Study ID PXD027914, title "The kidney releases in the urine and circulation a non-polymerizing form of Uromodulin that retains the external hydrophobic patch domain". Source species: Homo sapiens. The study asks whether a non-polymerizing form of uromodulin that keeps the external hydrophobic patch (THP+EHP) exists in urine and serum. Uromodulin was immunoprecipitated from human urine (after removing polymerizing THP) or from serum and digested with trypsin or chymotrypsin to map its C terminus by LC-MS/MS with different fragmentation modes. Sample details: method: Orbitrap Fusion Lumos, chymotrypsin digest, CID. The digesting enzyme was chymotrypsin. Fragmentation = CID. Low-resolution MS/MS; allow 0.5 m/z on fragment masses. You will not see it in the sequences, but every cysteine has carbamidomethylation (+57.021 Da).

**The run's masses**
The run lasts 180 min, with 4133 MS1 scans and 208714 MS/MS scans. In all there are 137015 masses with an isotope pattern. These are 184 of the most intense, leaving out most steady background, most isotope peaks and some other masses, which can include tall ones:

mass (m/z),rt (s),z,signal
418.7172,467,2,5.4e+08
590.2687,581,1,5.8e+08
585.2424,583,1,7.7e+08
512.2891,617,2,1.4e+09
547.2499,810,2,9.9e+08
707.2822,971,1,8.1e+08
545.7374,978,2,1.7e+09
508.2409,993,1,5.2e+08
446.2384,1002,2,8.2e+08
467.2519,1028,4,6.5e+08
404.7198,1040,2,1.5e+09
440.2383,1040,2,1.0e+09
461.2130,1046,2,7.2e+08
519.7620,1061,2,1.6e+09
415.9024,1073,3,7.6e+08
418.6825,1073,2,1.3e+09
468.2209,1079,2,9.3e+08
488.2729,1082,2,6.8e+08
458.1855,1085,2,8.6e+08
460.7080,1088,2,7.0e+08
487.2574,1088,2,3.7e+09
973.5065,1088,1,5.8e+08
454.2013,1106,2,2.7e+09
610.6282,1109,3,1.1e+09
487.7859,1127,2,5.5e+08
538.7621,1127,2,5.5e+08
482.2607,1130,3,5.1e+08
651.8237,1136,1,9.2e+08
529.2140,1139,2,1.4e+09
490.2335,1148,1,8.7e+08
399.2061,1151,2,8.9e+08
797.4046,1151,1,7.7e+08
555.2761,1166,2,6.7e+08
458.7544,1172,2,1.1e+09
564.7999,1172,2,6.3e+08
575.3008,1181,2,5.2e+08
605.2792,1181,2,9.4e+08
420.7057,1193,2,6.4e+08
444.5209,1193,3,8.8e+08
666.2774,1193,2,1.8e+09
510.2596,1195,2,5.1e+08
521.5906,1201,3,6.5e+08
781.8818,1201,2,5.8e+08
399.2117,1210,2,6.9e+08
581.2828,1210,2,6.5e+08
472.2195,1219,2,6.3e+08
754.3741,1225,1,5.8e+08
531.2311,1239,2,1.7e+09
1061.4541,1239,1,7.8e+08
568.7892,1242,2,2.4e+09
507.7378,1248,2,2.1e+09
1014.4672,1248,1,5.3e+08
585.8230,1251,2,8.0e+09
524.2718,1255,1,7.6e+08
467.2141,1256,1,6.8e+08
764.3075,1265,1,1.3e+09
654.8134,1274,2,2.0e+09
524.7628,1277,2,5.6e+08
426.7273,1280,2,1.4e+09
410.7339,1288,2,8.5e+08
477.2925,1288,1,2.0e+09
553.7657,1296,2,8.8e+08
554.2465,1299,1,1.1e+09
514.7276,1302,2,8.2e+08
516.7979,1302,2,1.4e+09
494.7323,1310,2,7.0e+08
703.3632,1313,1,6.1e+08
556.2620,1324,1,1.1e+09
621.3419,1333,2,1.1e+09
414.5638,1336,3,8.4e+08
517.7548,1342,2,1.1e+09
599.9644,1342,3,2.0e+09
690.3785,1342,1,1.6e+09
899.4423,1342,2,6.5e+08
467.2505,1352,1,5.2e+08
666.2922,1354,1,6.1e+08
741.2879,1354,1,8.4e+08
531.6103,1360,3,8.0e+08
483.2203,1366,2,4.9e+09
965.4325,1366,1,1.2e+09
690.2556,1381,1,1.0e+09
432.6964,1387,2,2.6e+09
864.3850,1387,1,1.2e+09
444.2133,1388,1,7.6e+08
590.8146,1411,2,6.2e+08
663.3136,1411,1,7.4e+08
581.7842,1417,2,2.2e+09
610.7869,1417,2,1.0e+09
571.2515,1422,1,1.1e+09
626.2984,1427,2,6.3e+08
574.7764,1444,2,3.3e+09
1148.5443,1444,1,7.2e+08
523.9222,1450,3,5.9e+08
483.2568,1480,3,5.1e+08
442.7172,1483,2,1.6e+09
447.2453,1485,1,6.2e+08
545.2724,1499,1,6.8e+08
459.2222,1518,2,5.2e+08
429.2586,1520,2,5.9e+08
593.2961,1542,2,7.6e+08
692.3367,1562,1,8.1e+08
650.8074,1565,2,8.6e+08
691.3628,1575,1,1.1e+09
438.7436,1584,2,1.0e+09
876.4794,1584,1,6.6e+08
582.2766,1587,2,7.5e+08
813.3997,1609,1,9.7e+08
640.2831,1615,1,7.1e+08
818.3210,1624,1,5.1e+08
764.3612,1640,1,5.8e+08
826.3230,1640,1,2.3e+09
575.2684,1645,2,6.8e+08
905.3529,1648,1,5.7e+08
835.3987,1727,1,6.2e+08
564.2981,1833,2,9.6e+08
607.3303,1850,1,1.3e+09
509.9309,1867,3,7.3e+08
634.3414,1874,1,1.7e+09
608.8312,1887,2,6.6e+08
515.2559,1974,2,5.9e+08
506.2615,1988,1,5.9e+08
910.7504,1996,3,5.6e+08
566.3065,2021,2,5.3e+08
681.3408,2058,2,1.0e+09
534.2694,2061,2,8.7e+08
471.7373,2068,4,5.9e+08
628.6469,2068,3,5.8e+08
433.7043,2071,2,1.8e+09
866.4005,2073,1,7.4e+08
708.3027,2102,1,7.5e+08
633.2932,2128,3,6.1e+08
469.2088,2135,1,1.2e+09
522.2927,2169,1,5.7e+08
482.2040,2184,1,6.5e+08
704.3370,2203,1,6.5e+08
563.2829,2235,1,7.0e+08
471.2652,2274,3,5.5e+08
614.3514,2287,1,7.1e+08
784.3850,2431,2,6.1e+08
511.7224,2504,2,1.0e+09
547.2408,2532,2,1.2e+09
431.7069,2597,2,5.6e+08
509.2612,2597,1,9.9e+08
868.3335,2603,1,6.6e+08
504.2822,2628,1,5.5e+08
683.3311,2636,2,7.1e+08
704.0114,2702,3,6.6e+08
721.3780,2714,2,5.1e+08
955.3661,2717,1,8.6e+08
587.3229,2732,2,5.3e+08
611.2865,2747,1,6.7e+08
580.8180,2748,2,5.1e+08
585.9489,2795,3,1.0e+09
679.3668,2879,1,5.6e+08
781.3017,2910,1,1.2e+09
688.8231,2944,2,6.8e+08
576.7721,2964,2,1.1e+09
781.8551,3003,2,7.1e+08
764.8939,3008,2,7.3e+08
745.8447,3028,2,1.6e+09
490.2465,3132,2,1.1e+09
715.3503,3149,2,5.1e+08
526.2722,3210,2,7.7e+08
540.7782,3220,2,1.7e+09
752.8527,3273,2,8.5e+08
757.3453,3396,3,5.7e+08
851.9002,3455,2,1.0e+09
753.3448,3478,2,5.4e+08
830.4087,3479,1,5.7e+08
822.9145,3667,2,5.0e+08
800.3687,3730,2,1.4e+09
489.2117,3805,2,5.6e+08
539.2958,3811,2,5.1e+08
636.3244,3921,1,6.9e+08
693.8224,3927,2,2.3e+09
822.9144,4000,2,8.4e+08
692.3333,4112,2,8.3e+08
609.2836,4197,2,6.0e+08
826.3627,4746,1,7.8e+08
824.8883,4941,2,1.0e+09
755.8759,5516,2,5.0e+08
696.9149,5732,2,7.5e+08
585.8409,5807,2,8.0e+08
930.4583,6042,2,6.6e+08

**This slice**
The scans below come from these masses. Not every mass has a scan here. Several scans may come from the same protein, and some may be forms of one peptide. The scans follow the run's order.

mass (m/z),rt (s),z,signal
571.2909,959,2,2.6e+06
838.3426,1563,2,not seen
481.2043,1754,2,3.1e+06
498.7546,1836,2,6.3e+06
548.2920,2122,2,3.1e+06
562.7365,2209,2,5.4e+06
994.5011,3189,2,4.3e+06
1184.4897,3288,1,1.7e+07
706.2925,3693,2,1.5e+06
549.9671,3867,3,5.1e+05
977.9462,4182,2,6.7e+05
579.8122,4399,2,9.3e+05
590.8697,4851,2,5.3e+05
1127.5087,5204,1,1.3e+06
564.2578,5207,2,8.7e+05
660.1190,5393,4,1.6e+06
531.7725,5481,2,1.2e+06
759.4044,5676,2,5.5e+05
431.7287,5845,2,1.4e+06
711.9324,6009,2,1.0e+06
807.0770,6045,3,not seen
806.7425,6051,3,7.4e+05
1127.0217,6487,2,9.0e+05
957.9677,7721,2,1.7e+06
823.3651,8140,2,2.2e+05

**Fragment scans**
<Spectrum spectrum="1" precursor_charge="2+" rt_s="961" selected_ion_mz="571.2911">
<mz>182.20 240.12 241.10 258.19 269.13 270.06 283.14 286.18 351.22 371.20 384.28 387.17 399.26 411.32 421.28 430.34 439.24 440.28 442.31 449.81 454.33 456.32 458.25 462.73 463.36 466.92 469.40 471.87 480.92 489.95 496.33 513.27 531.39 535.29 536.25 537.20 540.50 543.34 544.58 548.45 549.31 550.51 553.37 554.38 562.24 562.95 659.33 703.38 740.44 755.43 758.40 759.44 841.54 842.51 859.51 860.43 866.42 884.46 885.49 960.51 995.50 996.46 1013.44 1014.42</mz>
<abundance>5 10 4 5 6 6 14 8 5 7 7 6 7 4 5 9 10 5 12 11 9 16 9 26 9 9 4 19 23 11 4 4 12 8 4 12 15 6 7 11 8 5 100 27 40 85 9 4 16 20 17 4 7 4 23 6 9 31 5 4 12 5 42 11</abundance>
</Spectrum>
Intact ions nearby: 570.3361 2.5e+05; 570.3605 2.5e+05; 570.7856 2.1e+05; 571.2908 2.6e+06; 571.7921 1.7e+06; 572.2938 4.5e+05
Best match: KEEGSKVTTY [almost certain]
Fragment annotation: y9 (1013.44) | precursor-H2O(2+) (562.24) | y8 (884.46) | b8 (859.51) | b9(2+) (480.92) | y7 (755.43) | b7 (758.40) | b7-H2O (740.44) | y2 (283.14) | y9-H2O (995.50) | b5 (531.39) | y9 13C (1014.42) | b2-H2O (240.12) | y8-H2O (866.42) | b8(2+) (430.34) | b6 (659.33) | b8-H2O (841.54) | y3 (384.28) | b3 (387.17) | b8 13C (860.43) | b2 (258.19) | y1 (182.20) | y8 13C (885.49) | b5-H2O (513.27) | b7 13C (759.44) | b9 (960.51)

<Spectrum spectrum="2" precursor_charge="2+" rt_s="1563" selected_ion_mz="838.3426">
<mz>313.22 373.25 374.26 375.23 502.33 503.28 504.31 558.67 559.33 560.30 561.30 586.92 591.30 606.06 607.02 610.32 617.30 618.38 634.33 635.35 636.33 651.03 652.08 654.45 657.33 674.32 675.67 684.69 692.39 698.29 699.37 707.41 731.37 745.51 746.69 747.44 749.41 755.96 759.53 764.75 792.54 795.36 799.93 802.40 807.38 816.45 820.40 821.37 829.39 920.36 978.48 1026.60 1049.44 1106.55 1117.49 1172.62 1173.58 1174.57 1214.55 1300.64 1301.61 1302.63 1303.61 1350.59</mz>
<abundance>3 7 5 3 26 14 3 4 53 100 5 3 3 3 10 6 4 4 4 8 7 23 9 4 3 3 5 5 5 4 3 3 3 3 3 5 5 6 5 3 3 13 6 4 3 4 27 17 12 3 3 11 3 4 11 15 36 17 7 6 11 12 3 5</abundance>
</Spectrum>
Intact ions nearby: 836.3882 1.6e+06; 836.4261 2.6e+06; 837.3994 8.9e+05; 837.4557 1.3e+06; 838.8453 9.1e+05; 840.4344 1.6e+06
Best match: TGTDSPCKMKEDCF [almost certain]
Fragment annotation: b6 (559.33) | y8 (1117.49) | y10 (1301.61) | y9 (1214.55) | b12 (1350.59) | y12(2+) (759.53) | b10 (1106.55) | y5 (698.29) | b4 (375.23) | b9 (978.48)

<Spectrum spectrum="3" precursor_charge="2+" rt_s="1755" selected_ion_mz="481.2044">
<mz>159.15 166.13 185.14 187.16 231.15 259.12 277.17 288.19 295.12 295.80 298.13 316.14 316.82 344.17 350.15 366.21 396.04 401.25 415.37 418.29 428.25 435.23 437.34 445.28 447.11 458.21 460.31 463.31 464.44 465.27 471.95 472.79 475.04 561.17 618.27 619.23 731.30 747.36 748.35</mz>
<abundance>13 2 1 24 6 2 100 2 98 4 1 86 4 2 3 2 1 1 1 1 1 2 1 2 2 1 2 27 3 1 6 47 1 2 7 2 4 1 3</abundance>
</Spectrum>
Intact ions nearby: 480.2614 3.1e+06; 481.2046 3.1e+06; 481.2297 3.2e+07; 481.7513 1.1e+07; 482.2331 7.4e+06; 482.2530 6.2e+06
Best match: DDLGNSGHF [almost certain]
Fragment annotation: a3 (316.14) | y6 (618.27) | b2 (231.15) | y7 (731.30) | y1 (166.13) | b3 (344.17) | y5 (561.17) | y6 13C (619.23)

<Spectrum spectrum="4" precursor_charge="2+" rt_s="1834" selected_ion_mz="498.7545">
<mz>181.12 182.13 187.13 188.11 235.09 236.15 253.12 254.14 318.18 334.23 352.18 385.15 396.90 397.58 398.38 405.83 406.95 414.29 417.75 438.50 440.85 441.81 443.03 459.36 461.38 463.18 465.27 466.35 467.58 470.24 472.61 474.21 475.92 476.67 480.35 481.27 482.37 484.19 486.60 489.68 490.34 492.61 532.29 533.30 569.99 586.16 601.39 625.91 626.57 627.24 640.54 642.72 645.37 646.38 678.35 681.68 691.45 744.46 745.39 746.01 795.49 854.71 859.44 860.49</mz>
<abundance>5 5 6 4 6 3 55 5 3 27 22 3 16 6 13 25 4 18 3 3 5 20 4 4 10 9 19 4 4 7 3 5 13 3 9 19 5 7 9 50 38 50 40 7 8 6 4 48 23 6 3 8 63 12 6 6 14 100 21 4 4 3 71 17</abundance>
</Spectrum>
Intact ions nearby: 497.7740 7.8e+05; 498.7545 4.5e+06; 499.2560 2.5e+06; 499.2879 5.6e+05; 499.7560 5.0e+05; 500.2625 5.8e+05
Best match: HDVLGRNW [almost certain]
Fragment annotation: y6 (744.46) | y7 (859.44) | y5 (645.37) | b2 (253.12) | precursor-H2O(2+) (489.68) | y4 (532.29) | b3-H2O (334.23) | b3 (352.18) | y6 13C (745.39) | b4 (465.27) | y7 13C (860.49) | b7(2+) (396.90) | y5 13C (646.38) | y4 13C (533.30) | b2-H2O (235.09) | b6 (678.35) | y1-H2O (187.13) | b4 13C (466.35)

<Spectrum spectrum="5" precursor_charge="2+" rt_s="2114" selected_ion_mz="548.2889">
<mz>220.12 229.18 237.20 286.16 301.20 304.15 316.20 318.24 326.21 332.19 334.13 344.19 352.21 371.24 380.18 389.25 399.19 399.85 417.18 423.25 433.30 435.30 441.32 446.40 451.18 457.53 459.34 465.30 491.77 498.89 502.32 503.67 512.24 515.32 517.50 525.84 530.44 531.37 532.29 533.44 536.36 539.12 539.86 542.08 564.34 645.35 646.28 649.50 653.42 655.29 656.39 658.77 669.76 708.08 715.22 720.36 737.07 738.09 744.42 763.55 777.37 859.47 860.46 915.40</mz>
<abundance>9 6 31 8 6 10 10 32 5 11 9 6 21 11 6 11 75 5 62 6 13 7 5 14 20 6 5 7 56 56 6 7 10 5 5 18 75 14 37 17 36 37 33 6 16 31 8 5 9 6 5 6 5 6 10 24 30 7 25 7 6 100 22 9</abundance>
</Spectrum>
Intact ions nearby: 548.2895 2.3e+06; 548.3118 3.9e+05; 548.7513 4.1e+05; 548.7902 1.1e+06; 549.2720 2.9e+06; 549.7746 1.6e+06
Compared with scan 4, the neutral mass is about 99.07 Da heavier. Recurring here: scan 4's y4, y5, y6 and y7. Moved by the same mass, divided by the ion's charge: that scan's b2 to 352.21 (b3 here), b3 to 451.18 (b4 here), b4 to 564.34 (b5 here), b6 to 777.37 (b7 here), b7(2+) to 446.40 (b8(2+) here).
Best match: VHDVLGRNW [almost certain]
Fragment annotation: y7 (859.47) | y8(2+) (498.89) | y4 (532.29) | precursor-H2O(2+) (539.12) | b2 (237.20) | y5 (645.35) | y6 (744.42) | y7 13C (860.46) | b3 (352.21) | b4 (451.18) | y4 13C (533.44) | b5 (564.34) | b8(2+) (446.40) | b4-H2O (433.30) | b7(2+) (389.25) | b2-NH3 (220.12) | b3-H2O (334.13) | y5 13C (646.28) | y2-H2O (301.20) | b7 (777.37) | a4 (423.25) | y4-NH3 (515.32)

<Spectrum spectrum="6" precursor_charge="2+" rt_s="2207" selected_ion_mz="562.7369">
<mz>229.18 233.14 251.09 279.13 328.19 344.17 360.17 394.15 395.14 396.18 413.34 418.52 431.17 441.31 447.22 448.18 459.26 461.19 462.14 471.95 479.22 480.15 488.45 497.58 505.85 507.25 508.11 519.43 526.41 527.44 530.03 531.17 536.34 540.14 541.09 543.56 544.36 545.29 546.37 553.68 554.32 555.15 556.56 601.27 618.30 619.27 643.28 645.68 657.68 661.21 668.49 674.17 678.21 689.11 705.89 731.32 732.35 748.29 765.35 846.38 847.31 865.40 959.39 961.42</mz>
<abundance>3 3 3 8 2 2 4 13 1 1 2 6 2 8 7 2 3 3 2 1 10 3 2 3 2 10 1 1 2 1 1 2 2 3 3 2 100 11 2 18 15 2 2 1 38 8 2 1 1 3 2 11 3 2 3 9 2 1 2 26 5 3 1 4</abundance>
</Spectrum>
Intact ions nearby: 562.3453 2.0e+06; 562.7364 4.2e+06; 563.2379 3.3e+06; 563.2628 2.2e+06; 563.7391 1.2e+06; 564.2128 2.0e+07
Relative to scan 3, this peptide measures about 163.06 Da heavier. The peaks in common include scan 3's y6 and y7. Shifted by that mass: scan 3's b2 to 394.15 (b3 here), b3 to 507.25 (b4 here).
Best match: YDDLGNSGHF [almost certain]
Fragment annotation: y6 (618.30) | y8 (846.38) | precursor-H2O(2+) (553.68) | b3 (394.15) | a4 (479.22) | b4 (507.25) | y7 (731.32) | b2 (279.13) | y6 13C (619.27) | y4 (447.22) | y8 13C (847.31) | y9 (961.42) | y3 (360.17) | b6 (678.21) | a2 (251.09) | b6-NH3 (661.21) | a5 (536.34) | y4 13C (448.18) | y7 13C (732.35) | b4 13C (508.11) | b3 13C (395.14)

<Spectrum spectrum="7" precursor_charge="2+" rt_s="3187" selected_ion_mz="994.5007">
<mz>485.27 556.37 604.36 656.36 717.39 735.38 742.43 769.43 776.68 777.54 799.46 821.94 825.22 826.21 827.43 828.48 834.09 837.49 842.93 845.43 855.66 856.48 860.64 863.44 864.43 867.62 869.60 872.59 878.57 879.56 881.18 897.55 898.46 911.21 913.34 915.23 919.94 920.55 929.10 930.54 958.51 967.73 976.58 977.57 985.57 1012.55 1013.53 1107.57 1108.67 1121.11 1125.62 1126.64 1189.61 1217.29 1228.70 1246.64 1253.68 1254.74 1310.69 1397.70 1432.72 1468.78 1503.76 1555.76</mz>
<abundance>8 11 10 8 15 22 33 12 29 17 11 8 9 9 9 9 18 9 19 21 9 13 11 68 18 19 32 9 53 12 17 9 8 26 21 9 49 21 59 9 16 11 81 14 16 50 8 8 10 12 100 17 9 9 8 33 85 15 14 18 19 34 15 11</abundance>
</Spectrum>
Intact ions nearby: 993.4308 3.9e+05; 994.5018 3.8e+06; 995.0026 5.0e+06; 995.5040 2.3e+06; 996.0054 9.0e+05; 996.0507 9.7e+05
Best match: LNEKAGEGGGVIQGSASEATL [almost certain]
Fragment annotation: b12 (1125.62) | b13 (1253.68) | y10 (976.58) | y9 (863.44) | b20(2+) or y20-H2O(2+) (929.10) | b19(2+) (878.57) | b11 (1012.55) | b16 (1468.78) | y14 (1246.64) | b7 (742.43) | y8 (735.38) | y9-H2O (845.43) | b10 (913.34) | y16 (1432.72) | y9 13C (864.43) | b15 (1397.70) | y19(2+) (881.18) | b12 13C (1126.64) | precursor-H2O(2+) (985.57) | y10-H2O (958.51) | y8-H2O (717.39) | y17 (1503.76) | b13 13C (1254.74) | b14 (1310.69) | y10 13C (977.57) | b9 (856.48) | b17 (1555.76) | b8 (799.46) | b5 (556.37) | b12-NH3 (1108.67) | a9 (828.48) | y13 (1189.61) | b12-H2O (1107.57) | b11 13C (1013.53) | b4 (485.27)

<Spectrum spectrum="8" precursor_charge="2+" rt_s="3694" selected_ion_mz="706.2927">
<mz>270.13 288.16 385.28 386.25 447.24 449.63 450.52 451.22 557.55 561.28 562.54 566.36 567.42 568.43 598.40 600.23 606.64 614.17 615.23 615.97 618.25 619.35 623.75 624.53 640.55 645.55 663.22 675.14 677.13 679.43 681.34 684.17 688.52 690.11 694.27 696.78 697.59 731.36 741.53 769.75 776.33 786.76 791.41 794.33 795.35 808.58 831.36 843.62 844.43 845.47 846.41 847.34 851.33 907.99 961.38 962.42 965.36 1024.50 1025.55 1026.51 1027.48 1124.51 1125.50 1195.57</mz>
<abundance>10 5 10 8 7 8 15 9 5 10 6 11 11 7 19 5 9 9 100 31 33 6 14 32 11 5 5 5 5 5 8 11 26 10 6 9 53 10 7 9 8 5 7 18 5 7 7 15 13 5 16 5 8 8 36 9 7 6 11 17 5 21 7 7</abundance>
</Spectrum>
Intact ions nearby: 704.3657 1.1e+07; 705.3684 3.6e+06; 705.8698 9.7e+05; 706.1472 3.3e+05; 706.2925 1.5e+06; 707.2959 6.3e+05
Against scan 6, this peptide measures about 287.11 Da heavier. Shared peaks include scan 6's y4, y6, y7, y8 and y9. Shifted by that mass: scan 6's b2 to 566.36 (b5 here), b3 to 681.34 (b6 here), b4 to 794.33 (b7 here), b6 to 965.36 (b9 here).
Best match: DTAYDDLGNSGHF [almost certain]
Fragment annotation: precursor-H2O(2+) (697.59) | y9 (961.38) | y6 (618.25) | y10 (1124.51) | y11(2+) (598.40) | b7 (794.33) | y8 (846.41) | b12(2+) (623.75) | b5 (566.36) | y5 (561.28) | y7 (731.36) | b3-H2O (270.13) | y9 13C (962.42) | b4 (451.22) | b8 (851.33) | b6 (681.34) | b7-H2O (776.33) | y4 (447.24) | y10 13C (1125.50) | b9 (965.36) | y11 (1195.57) | a10 (1024.50) | y6 13C (619.35) | b6-H2O (663.22) | y6-H2O (600.23) | b7 13C (795.35) | y8 13C (847.34) | b3 (288.16)

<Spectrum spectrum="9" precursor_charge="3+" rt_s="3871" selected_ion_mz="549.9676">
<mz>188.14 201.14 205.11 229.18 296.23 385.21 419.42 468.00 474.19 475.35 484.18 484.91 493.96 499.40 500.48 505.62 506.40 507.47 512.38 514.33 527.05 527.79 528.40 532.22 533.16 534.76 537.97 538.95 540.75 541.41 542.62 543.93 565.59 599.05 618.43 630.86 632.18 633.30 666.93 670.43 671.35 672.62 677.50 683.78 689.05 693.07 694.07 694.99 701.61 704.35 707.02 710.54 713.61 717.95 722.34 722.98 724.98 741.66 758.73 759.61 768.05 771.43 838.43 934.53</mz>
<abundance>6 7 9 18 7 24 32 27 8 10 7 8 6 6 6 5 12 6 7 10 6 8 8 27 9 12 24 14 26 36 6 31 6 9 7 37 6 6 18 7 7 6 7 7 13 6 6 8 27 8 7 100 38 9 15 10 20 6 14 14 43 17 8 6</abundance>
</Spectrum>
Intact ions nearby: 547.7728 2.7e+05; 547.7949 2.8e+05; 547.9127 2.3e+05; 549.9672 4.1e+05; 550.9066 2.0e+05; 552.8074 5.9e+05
Best match: no reliable match

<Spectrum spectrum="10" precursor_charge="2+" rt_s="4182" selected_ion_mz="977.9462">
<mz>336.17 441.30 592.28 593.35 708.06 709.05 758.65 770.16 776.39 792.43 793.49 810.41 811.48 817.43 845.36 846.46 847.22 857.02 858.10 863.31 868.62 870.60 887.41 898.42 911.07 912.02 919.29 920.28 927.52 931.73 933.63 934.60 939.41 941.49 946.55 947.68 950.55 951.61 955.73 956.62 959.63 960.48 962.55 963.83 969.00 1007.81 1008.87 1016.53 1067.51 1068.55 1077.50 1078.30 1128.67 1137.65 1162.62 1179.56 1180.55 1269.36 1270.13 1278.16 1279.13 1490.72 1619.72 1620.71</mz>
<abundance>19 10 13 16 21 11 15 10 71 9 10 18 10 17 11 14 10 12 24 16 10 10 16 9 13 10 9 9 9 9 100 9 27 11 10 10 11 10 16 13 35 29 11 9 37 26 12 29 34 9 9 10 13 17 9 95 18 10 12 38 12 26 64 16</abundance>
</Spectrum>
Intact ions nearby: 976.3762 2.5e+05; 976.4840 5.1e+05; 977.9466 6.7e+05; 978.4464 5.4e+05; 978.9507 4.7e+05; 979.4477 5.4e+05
Best match: M[+15.9949]EGIEGRQVYPDVEPGY [highly likely]
Fragment annotation: b10 (1179.56) | y7 (776.39) | b14 (1619.72) | precursor-H2O(2+) (969.00) | b9 (1016.53) | y8 (939.41) | b13 (1490.72) | y3 (336.17) | b10 13C (1180.55) | b14(2+) (810.41) | b16(2+) (887.41) | b14 13C (1620.71) | b10-NH3 (1162.62)

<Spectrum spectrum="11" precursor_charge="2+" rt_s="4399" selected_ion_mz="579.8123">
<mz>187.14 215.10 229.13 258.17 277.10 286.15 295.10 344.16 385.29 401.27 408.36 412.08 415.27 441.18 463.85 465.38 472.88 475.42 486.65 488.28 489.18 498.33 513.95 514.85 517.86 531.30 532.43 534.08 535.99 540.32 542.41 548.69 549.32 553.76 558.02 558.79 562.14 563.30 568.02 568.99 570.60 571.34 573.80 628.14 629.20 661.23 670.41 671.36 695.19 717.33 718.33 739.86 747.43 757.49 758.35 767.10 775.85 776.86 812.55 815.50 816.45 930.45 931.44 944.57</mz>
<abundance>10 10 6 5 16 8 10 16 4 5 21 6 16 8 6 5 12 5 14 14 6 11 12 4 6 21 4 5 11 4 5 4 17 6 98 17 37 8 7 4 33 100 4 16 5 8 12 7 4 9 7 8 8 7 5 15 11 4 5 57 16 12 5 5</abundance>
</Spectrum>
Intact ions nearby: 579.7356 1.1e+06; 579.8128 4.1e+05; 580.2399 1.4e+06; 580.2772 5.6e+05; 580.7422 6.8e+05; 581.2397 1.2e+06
Best match: DVEPGYLRPL [almost certain]
Fragment annotation: y7 (815.50) | precursor-H2O(2+) (570.60) | y7(2+) (408.36) | y7 13C (816.45) | b3 (344.16) | b8 (930.45) | y8(2+) (472.88) | y4 (498.33) | b2 (215.10) | a2 (187.14) | b6 (661.23) | b4 (441.18) | y2 (229.13) | b8 13C (931.44) | y8 (944.57) | y3 (385.29)

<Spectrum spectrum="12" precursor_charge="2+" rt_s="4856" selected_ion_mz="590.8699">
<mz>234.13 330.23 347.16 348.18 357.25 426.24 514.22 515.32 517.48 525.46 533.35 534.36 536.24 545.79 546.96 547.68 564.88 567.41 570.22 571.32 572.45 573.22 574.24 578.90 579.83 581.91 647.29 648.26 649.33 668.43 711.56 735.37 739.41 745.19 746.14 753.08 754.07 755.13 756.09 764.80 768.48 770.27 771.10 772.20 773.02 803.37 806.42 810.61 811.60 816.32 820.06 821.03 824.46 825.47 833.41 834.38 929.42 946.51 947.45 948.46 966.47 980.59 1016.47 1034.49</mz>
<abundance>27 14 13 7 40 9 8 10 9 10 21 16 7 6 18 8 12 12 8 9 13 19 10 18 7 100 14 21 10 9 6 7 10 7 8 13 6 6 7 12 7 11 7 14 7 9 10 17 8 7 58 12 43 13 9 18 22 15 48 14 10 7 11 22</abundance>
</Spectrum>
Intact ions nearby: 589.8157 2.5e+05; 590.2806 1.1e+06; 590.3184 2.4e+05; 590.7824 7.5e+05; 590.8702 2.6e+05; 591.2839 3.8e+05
Best match: SIAVAATPIPKL [almost certain]
Fragment annotation: precursor-H2O(2+) (581.91) | b9 (824.46) | y3 (357.25) | y8 (810.61) | b9 13C (825.47) | y5 (567.41) | y7 (739.41) | b9-H2O (806.42) | y6 (668.43) | y8 13C (811.60) | y10 (980.59) | b8 (711.56)

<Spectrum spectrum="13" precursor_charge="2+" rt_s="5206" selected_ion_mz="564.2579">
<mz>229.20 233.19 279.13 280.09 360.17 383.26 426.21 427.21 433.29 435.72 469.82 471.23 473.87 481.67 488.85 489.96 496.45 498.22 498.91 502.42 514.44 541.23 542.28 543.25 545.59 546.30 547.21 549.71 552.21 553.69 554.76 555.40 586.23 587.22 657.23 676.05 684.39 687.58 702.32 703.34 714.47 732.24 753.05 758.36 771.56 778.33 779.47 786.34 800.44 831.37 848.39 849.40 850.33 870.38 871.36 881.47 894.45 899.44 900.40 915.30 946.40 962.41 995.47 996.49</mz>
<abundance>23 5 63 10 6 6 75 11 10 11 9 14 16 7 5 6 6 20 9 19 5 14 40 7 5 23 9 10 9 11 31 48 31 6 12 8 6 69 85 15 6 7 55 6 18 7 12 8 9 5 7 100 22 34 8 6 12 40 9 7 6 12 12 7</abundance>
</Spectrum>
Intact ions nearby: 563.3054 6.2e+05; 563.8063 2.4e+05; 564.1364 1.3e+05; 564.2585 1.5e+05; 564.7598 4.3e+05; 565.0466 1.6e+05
Best match: LVEEACFPY [almost certain]
Fragment annotation: b7 (849.40) | b6 (702.32) | y3 (426.21) | y2 (279.13) | precursor-H2O(2+) (555.40) | b5 (542.28) | y4 (586.23) | b7 13C (850.33) | b6 13C (703.34) | b4 (471.23) | y5 (657.23) | y3 13C (427.21) | y6 (786.34) | y7 (915.30) | b5 13C (543.25) | b8 (946.40) | b6-H2O (684.39) | y4 13C (587.22) | b7-H2O (831.37)

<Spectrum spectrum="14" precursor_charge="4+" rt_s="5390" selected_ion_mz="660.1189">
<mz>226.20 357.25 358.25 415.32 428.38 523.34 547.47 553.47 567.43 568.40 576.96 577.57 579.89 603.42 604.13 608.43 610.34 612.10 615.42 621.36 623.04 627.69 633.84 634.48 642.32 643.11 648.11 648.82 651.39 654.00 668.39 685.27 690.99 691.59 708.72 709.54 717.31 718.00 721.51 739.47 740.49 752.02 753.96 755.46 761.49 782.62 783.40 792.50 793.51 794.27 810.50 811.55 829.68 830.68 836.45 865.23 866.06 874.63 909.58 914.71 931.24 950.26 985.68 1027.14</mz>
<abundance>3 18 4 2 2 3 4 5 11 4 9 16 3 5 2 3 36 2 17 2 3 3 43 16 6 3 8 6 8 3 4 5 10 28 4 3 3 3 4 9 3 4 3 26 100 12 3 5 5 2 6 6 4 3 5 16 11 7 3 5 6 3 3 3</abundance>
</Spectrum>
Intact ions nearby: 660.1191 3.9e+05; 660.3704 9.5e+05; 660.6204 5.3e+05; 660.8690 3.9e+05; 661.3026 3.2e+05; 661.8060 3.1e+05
Compared with scan 12, the neutral mass is about 1456.72 Da heavier. Shared peaks include that scan's y3, y5, y6, y7 and y8.
Best match: RIRRGTDECAIESIAVAATPIPKL [almost certain]
Fragment annotation: b21(3+) (761.49) | b17(3+) (633.84) | b16(3+) (610.34) | y3 (357.25) | b15(2+) (865.23) | y5 (567.43) | b19(3+) (690.99) | b15(3+) (576.96) | y7 (739.47) | y8 (810.50) | y8-H2O (792.50) | y5 13C (568.40) | y6 (668.39) | y3 13C (358.25) | b18(2+) (985.68) | y9 (909.58) | b5-H2O (621.36)

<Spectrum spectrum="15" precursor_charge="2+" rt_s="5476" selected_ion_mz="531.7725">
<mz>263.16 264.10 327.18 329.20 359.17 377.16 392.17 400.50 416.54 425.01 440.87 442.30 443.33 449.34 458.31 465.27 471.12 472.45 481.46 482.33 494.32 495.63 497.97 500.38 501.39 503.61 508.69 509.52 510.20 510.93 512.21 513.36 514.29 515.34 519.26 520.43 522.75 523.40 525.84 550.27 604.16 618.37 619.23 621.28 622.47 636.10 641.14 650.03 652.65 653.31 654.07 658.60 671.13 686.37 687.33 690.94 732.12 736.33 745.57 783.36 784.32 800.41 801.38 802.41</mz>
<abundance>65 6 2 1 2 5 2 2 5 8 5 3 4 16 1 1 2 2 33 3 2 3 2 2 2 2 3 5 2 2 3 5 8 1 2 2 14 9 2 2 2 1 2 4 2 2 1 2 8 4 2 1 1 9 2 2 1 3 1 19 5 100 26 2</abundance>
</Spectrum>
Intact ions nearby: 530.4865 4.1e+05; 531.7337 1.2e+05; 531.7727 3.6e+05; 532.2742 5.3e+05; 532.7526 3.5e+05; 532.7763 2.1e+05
Best match: GLRDPFNPF [almost certain]
Fragment annotation: b7 (800.41) | y2 (263.16) | b7 13C (801.38) | b7-NH3 (783.36) | b8(2+) (449.34) | precursor-H2O(2+) (522.75) | b6 (686.37) | b7-NH3 13C (784.32) | y3 (377.16) | y5 (621.28) | b4 (442.30) | y6 (736.33) | b6 13C (687.33)

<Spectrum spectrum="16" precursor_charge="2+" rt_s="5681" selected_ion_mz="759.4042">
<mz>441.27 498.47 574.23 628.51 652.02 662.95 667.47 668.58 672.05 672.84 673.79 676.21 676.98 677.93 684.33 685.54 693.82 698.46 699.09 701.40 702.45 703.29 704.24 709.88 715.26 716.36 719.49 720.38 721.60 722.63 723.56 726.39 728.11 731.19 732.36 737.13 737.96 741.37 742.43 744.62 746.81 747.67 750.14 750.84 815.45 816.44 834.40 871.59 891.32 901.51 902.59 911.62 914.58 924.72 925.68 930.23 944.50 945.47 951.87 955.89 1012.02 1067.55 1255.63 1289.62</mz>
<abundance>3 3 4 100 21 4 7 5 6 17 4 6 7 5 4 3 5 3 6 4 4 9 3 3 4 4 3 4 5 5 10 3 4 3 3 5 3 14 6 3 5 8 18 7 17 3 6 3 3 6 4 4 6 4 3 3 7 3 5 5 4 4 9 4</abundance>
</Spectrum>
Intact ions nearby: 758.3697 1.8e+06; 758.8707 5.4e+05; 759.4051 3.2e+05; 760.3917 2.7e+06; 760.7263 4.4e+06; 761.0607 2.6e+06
Relative to scan 11, the neutral mass is about 359.18 Da heavier. Recurring here: scan 11's y4, y7 and y8. Shifted by that mass: scan 11's b2 to 574.23 (b5 here), b3 to 703.29 (b6 here), b8 to 1289.62 (b11 here).
Best match: VYPDVEPGYLRPL [almost certain]
Fragment annotation: y11(2+) (628.51) | precursor-H2O(2+) (750.14) | y7 (815.45) | b6 (703.29) | y11 (1255.63) | y8 (944.50) | b11 (1289.62) | b5 (574.23) | y7 13C (816.44) | y8 13C (945.47) | y4 (498.47) | b6 13C (704.24)

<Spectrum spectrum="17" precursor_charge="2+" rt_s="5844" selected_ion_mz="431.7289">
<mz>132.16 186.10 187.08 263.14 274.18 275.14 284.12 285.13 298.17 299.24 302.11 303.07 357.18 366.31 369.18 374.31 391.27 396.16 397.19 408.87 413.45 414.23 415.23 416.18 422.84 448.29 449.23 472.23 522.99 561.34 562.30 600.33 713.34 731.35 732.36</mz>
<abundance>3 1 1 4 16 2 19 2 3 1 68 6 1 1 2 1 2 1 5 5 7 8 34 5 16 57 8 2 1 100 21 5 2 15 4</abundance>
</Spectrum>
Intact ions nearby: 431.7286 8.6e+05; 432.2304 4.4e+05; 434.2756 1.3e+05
Best match: DWLGKML [almost certain]
Fragment annotation: y5 (561.34) | b2 (302.11) | y4 (448.29) | b3 (415.23) | y5 13C (562.30) | b2-H2O (284.12) | precursor-H2O(2+) (422.84) | a2 (274.18) | b6 (731.35) | y4 13C (449.23) | b3 13C (416.18) | b5 (600.33) | b3-H2O (397.19) | b6 13C (732.36) | y2 (263.14) | y1 (132.16) | y3 (391.27) | b4 (472.23) | b6-H2O (713.34)

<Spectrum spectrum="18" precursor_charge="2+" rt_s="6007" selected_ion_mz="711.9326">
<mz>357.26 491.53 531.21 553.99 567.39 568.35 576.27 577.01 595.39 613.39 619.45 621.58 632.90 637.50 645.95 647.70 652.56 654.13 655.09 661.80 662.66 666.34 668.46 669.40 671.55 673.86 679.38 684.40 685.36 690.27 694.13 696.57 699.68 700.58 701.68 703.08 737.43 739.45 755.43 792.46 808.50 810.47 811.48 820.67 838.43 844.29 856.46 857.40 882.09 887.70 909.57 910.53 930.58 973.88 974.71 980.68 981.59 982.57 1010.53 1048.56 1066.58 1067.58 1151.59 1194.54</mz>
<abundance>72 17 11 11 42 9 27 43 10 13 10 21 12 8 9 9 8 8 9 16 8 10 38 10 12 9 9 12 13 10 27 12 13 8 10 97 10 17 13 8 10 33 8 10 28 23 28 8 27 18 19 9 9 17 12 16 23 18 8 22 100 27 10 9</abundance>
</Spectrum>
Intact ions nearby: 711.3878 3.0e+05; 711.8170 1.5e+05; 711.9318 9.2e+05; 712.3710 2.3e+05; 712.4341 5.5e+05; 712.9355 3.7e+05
Against scan 12, this peptide measures about 242.13 Da heavier. Shared peaks include scan 12's y3, y5, y6, y7, y8 and y10. Moved by the same mass: that scan's b9 to 1066.58 (b11 here).
Best match: IESIAVAATPIPKL [almost certain]
Fragment annotation: b11 (1066.58) | precursor-H2O(2+) (703.08) | y3 (357.26) | y5 (567.39) | y6 (668.46) | y8 (810.47) | b9-H2O (838.43) | b9 (856.46) | b11 13C (1067.58) | b11-H2O (1048.56) | y9 (909.57) | y7 (739.45) | y10 (980.68) | b8 (755.43) | b6 (613.39) | b7 (684.40) | b7-H2O (666.34) | y6 13C (669.40) | b6-H2O (595.39) | b8-H2O (737.43) | y5 13C (568.35) | y9 13C (910.53) | y8 13C (811.48) | b9 13C (857.40) | y8-H2O (792.46)

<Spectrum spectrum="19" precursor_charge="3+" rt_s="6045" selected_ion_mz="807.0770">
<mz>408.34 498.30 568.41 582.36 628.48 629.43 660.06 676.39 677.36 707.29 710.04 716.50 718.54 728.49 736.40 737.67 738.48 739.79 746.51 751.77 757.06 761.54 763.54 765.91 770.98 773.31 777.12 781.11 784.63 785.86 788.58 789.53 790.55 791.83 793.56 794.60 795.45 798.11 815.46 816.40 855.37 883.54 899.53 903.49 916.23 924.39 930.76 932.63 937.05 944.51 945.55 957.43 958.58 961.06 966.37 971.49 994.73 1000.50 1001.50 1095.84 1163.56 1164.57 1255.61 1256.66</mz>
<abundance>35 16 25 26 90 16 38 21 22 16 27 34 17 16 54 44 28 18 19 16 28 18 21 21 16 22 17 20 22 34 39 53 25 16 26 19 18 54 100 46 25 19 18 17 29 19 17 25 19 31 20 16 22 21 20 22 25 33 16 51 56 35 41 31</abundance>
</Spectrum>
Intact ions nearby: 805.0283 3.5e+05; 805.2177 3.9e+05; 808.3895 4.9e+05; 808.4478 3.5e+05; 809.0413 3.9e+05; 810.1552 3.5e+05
Best match: MEGIEGRQVYPDVEPGYLRPL picked at isotope +1 [highly likely]
Fragment annotation: y7 (815.46) | y11(2+) (628.48) | b10 (1163.56) | b19(2+) (1095.84) | y7 13C (816.40) | b13(2+) (737.67) | y11 (1255.61) | y7(2+) (408.34) | b10 13C (1164.57) | b9 (1000.50) | y11 13C (1256.66) | y8 (944.51) | y12(2+) (710.04) | b10(2+) (582.36) | b14-H2O(2+) (793.56) | y17(2+) (994.73) | b7 (773.31) | b17(2+) (961.06) | y8 13C (945.55) | y6 (718.54) | y4 (498.30) | b9 13C (1001.50)

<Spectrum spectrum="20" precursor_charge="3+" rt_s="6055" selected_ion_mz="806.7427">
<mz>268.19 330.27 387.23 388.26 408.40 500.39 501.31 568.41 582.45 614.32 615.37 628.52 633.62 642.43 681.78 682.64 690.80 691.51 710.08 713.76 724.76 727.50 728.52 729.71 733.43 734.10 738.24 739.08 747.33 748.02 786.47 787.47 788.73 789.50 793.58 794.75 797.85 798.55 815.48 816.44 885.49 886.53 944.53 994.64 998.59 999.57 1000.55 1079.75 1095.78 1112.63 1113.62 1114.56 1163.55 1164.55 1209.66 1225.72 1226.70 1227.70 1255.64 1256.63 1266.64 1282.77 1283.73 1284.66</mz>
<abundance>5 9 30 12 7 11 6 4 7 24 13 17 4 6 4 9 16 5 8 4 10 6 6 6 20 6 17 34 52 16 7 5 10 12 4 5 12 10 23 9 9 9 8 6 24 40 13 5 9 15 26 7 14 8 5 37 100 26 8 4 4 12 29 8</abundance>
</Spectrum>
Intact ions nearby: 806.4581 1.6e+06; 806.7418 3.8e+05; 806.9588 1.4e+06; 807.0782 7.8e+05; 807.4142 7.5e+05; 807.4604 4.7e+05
Compared with scan 16, the neutral mass is about 900.41 Da heavier. The peaks in common include that scan's y7, y8, y11 and y11(2+).
Best match: MEGIEGRQVYPDVEPGYLRPL [highly likely]
Fragment annotation: b7(2+) (387.23) | y7 (815.48) | b13(2+) (738.24) | y11(2+) (628.52) | b10 (1163.55) | y7-NH3 (798.55) | y7 13C (816.44) | b19(2+) (1095.78) | y8 (944.53) | y12(2+) (710.08) | y11 (1255.64) | b10 13C (1164.55) | y7(2+) (408.40) | b10(2+) (582.45) | y17(2+) (994.64) | y19(2+) (1079.75) | b14-H2O(2+) (793.58) | y11 13C (1256.63)

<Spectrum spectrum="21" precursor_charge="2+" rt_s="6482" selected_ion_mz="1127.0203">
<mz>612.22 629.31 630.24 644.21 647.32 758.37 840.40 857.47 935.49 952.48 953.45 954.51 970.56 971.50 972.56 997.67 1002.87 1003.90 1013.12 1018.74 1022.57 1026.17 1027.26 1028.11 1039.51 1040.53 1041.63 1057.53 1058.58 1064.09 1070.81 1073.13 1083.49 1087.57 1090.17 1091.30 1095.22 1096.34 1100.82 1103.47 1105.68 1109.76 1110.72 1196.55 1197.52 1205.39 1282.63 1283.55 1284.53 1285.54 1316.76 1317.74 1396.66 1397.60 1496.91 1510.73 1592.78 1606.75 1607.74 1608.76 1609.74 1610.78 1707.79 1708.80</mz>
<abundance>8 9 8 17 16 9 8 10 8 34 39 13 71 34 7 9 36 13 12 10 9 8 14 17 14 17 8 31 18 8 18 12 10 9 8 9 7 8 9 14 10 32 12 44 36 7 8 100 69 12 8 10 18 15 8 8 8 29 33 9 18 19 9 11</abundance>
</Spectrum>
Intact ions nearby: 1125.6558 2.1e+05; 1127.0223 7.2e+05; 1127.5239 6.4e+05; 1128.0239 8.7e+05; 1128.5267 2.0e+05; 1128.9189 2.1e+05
Best match: TN[+0.9840]NSQTPILSPQEVVSCSQY [about even]; alternatively TNN[+0.9840]SQTPILSPQEVVSCSQY [about even]
Fragment annotation for the first candidate: y11 (1283.55) | b9 (970.56) | y11 13C (1284.53) | y10 (1196.55) | b9-NH3 or y8-H2O (953.45) | y10 13C (1197.52) | b9-H2O (952.48) | y14 13C (1607.74) | b10 (1057.53) | y14 (1606.75) | b15 13C (1610.78) | y12 (1396.66) | b10 13C (1058.58) | b15 (1609.74) | b10-NH3 (1040.53) | y5 (644.21) | b6 (647.32) | y12 13C (1397.60) | b10-H2O (1039.51) | y15 13C (1708.80) | b8 (857.47) | y15 (1707.79) | b6-H2O (629.31) | b14 (1510.73) | b10-NH3 13C (1041.63) | b15-NH3 (1592.78) | b12 (1282.63) | b8-NH3 (840.40)

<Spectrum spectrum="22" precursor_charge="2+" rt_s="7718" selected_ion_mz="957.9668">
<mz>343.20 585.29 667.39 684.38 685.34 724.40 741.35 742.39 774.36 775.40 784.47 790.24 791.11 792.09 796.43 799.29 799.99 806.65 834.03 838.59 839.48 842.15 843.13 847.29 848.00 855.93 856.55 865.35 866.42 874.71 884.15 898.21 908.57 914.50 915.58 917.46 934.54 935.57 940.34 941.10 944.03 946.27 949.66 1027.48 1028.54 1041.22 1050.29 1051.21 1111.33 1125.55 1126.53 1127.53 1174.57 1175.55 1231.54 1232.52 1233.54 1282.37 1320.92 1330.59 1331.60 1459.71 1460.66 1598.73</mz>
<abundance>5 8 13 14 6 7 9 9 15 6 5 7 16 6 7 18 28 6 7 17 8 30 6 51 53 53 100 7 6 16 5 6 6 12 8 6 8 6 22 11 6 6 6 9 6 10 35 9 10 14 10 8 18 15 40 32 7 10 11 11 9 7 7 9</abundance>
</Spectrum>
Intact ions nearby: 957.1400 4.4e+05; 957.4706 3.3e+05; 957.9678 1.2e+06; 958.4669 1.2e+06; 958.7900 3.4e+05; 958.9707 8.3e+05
Best match: DNLLEVGPICNKEDIW [almost certain]
Fragment annotation: b15(2+) (855.93) | y10 (1231.54) | y10 13C (1232.52) | y9 (1174.57) | b8 (838.59) | y9 13C (1175.55) | b6 (684.38) | b6-NH3 (667.39) | y11 (1330.59) | b10 (1111.33) | b7 (741.35) | y11 13C (1331.60) | b8 13C (839.48) | b9-NH3 (934.54) | b5 (585.29) | b7-NH3 (724.40) | y12 13C (1460.66) | y12 (1459.71) | b6 13C (685.34) | b9-NH3 13C (935.57) | b3 (343.20)

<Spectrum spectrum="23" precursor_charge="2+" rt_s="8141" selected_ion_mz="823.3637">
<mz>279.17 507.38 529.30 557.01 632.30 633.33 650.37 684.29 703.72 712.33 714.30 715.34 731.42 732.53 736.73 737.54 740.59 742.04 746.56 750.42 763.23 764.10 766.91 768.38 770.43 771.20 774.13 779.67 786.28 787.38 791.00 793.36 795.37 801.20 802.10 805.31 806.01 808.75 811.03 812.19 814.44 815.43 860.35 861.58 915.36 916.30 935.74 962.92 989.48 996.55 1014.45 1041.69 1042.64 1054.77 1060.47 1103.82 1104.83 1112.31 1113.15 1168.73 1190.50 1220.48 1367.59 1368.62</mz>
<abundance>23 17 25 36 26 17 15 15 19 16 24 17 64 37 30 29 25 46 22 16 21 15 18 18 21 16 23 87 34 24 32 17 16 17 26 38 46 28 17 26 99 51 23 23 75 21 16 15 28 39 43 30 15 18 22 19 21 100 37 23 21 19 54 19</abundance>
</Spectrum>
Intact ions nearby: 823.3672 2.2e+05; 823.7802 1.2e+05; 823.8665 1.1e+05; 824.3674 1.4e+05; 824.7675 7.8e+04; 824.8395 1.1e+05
Relative to scan 13, the neutral mass is about 518.21 Da heavier. The peaks in common include that scan's y2, y6 and y7. Shifted by that mass: scan 13's b4 to 989.48 (b9 here), b5 to 1060.47 (b10 here), b6 to 1220.48 (b11 here), b7 to 1367.59 (b12 here).
Best match: AQDFGLVEEACFPY [almost certain]
Fragment annotation: precursor-H2O(2+) (814.44) | y7 (915.36) | b7 (731.42) | b12 (1367.59) | y8 (1014.45) | b7 13C (732.53) | y6 (786.28) | b9 (989.48) | b6 (632.30) | b7-NH3 (714.30) | b8 (860.35) | y2 (279.17) | b10 (1060.47) | y7 13C (916.30) | b11 (1220.48) | b12 13C (1368.62) | y6-H2O (768.38)

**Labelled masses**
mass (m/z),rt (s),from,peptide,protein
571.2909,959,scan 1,KEEGSKVTTY,CTSC
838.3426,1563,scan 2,TGTDSPCKMKEDCF,CTSC
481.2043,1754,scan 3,DDLGNSGHF,CTSC
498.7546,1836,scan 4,HDVLGRNW,CTSC
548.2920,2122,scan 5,VHDVLGRNW,CTSC
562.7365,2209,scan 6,YDDLGNSGHF,CTSC
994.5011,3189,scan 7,LNEKAGEGGGVIQGSASEATL,DDC
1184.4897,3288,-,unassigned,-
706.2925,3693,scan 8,DTAYDDLGNSGHF,CTSC
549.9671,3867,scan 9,unassigned,-
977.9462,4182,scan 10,M[+15.9949]EGIEGRQVYPDVEPGY,DDC
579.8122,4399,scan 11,DVEPGYLRPL,DDC
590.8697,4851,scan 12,SIAVAATPIPKL,CTSC
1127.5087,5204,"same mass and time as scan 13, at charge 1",LVEEACFPY,CTSC
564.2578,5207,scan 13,LVEEACFPY,CTSC
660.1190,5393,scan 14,RIRRGTDECAIESIAVAATPIPKL,CTSC
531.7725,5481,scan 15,GLRDPFNPF,CTSC
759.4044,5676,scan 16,VYPDVEPGYLRPL,DDC
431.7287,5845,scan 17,DWLGKML,DDC
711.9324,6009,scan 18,IESIAVAATPIPKL,CTSC
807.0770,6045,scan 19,MEGIEGRQVYPDVEPGYLRPL picked at isotope +1,DDC
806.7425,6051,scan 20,MEGIEGRQVYPDVEPGYLRPL,DDC
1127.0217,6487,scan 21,TN[+0.9840]NSQTPILSPQEVVSCSQY (site uncertain),CTSC
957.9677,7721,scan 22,DNLLEVGPICNKEDIW,DDC
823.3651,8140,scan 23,AQDFGLVEEACFPY,CTSC

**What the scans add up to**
- Scans 1, 2, 3, 4, 5, 6, 8, 12, 13, 14, 15, 18, 21 and 23: 14 peptides of Dipeptidyl peptidase 1 (CTSC, P53634). These scans cover residues 72-84, 108-117, 126-134, 275-294, 311-338, 392-400 and 440-463 of its 463 residues.
- Scans 7, 10, 11, 16, 17, 19, 20 and 22: 7 peptides of Aromatic-L-amino-acid decarboxylase (DDC, P20711). These scans cover residues 21-41, 120-126, 133-153 and 252-267 of its 480 residues.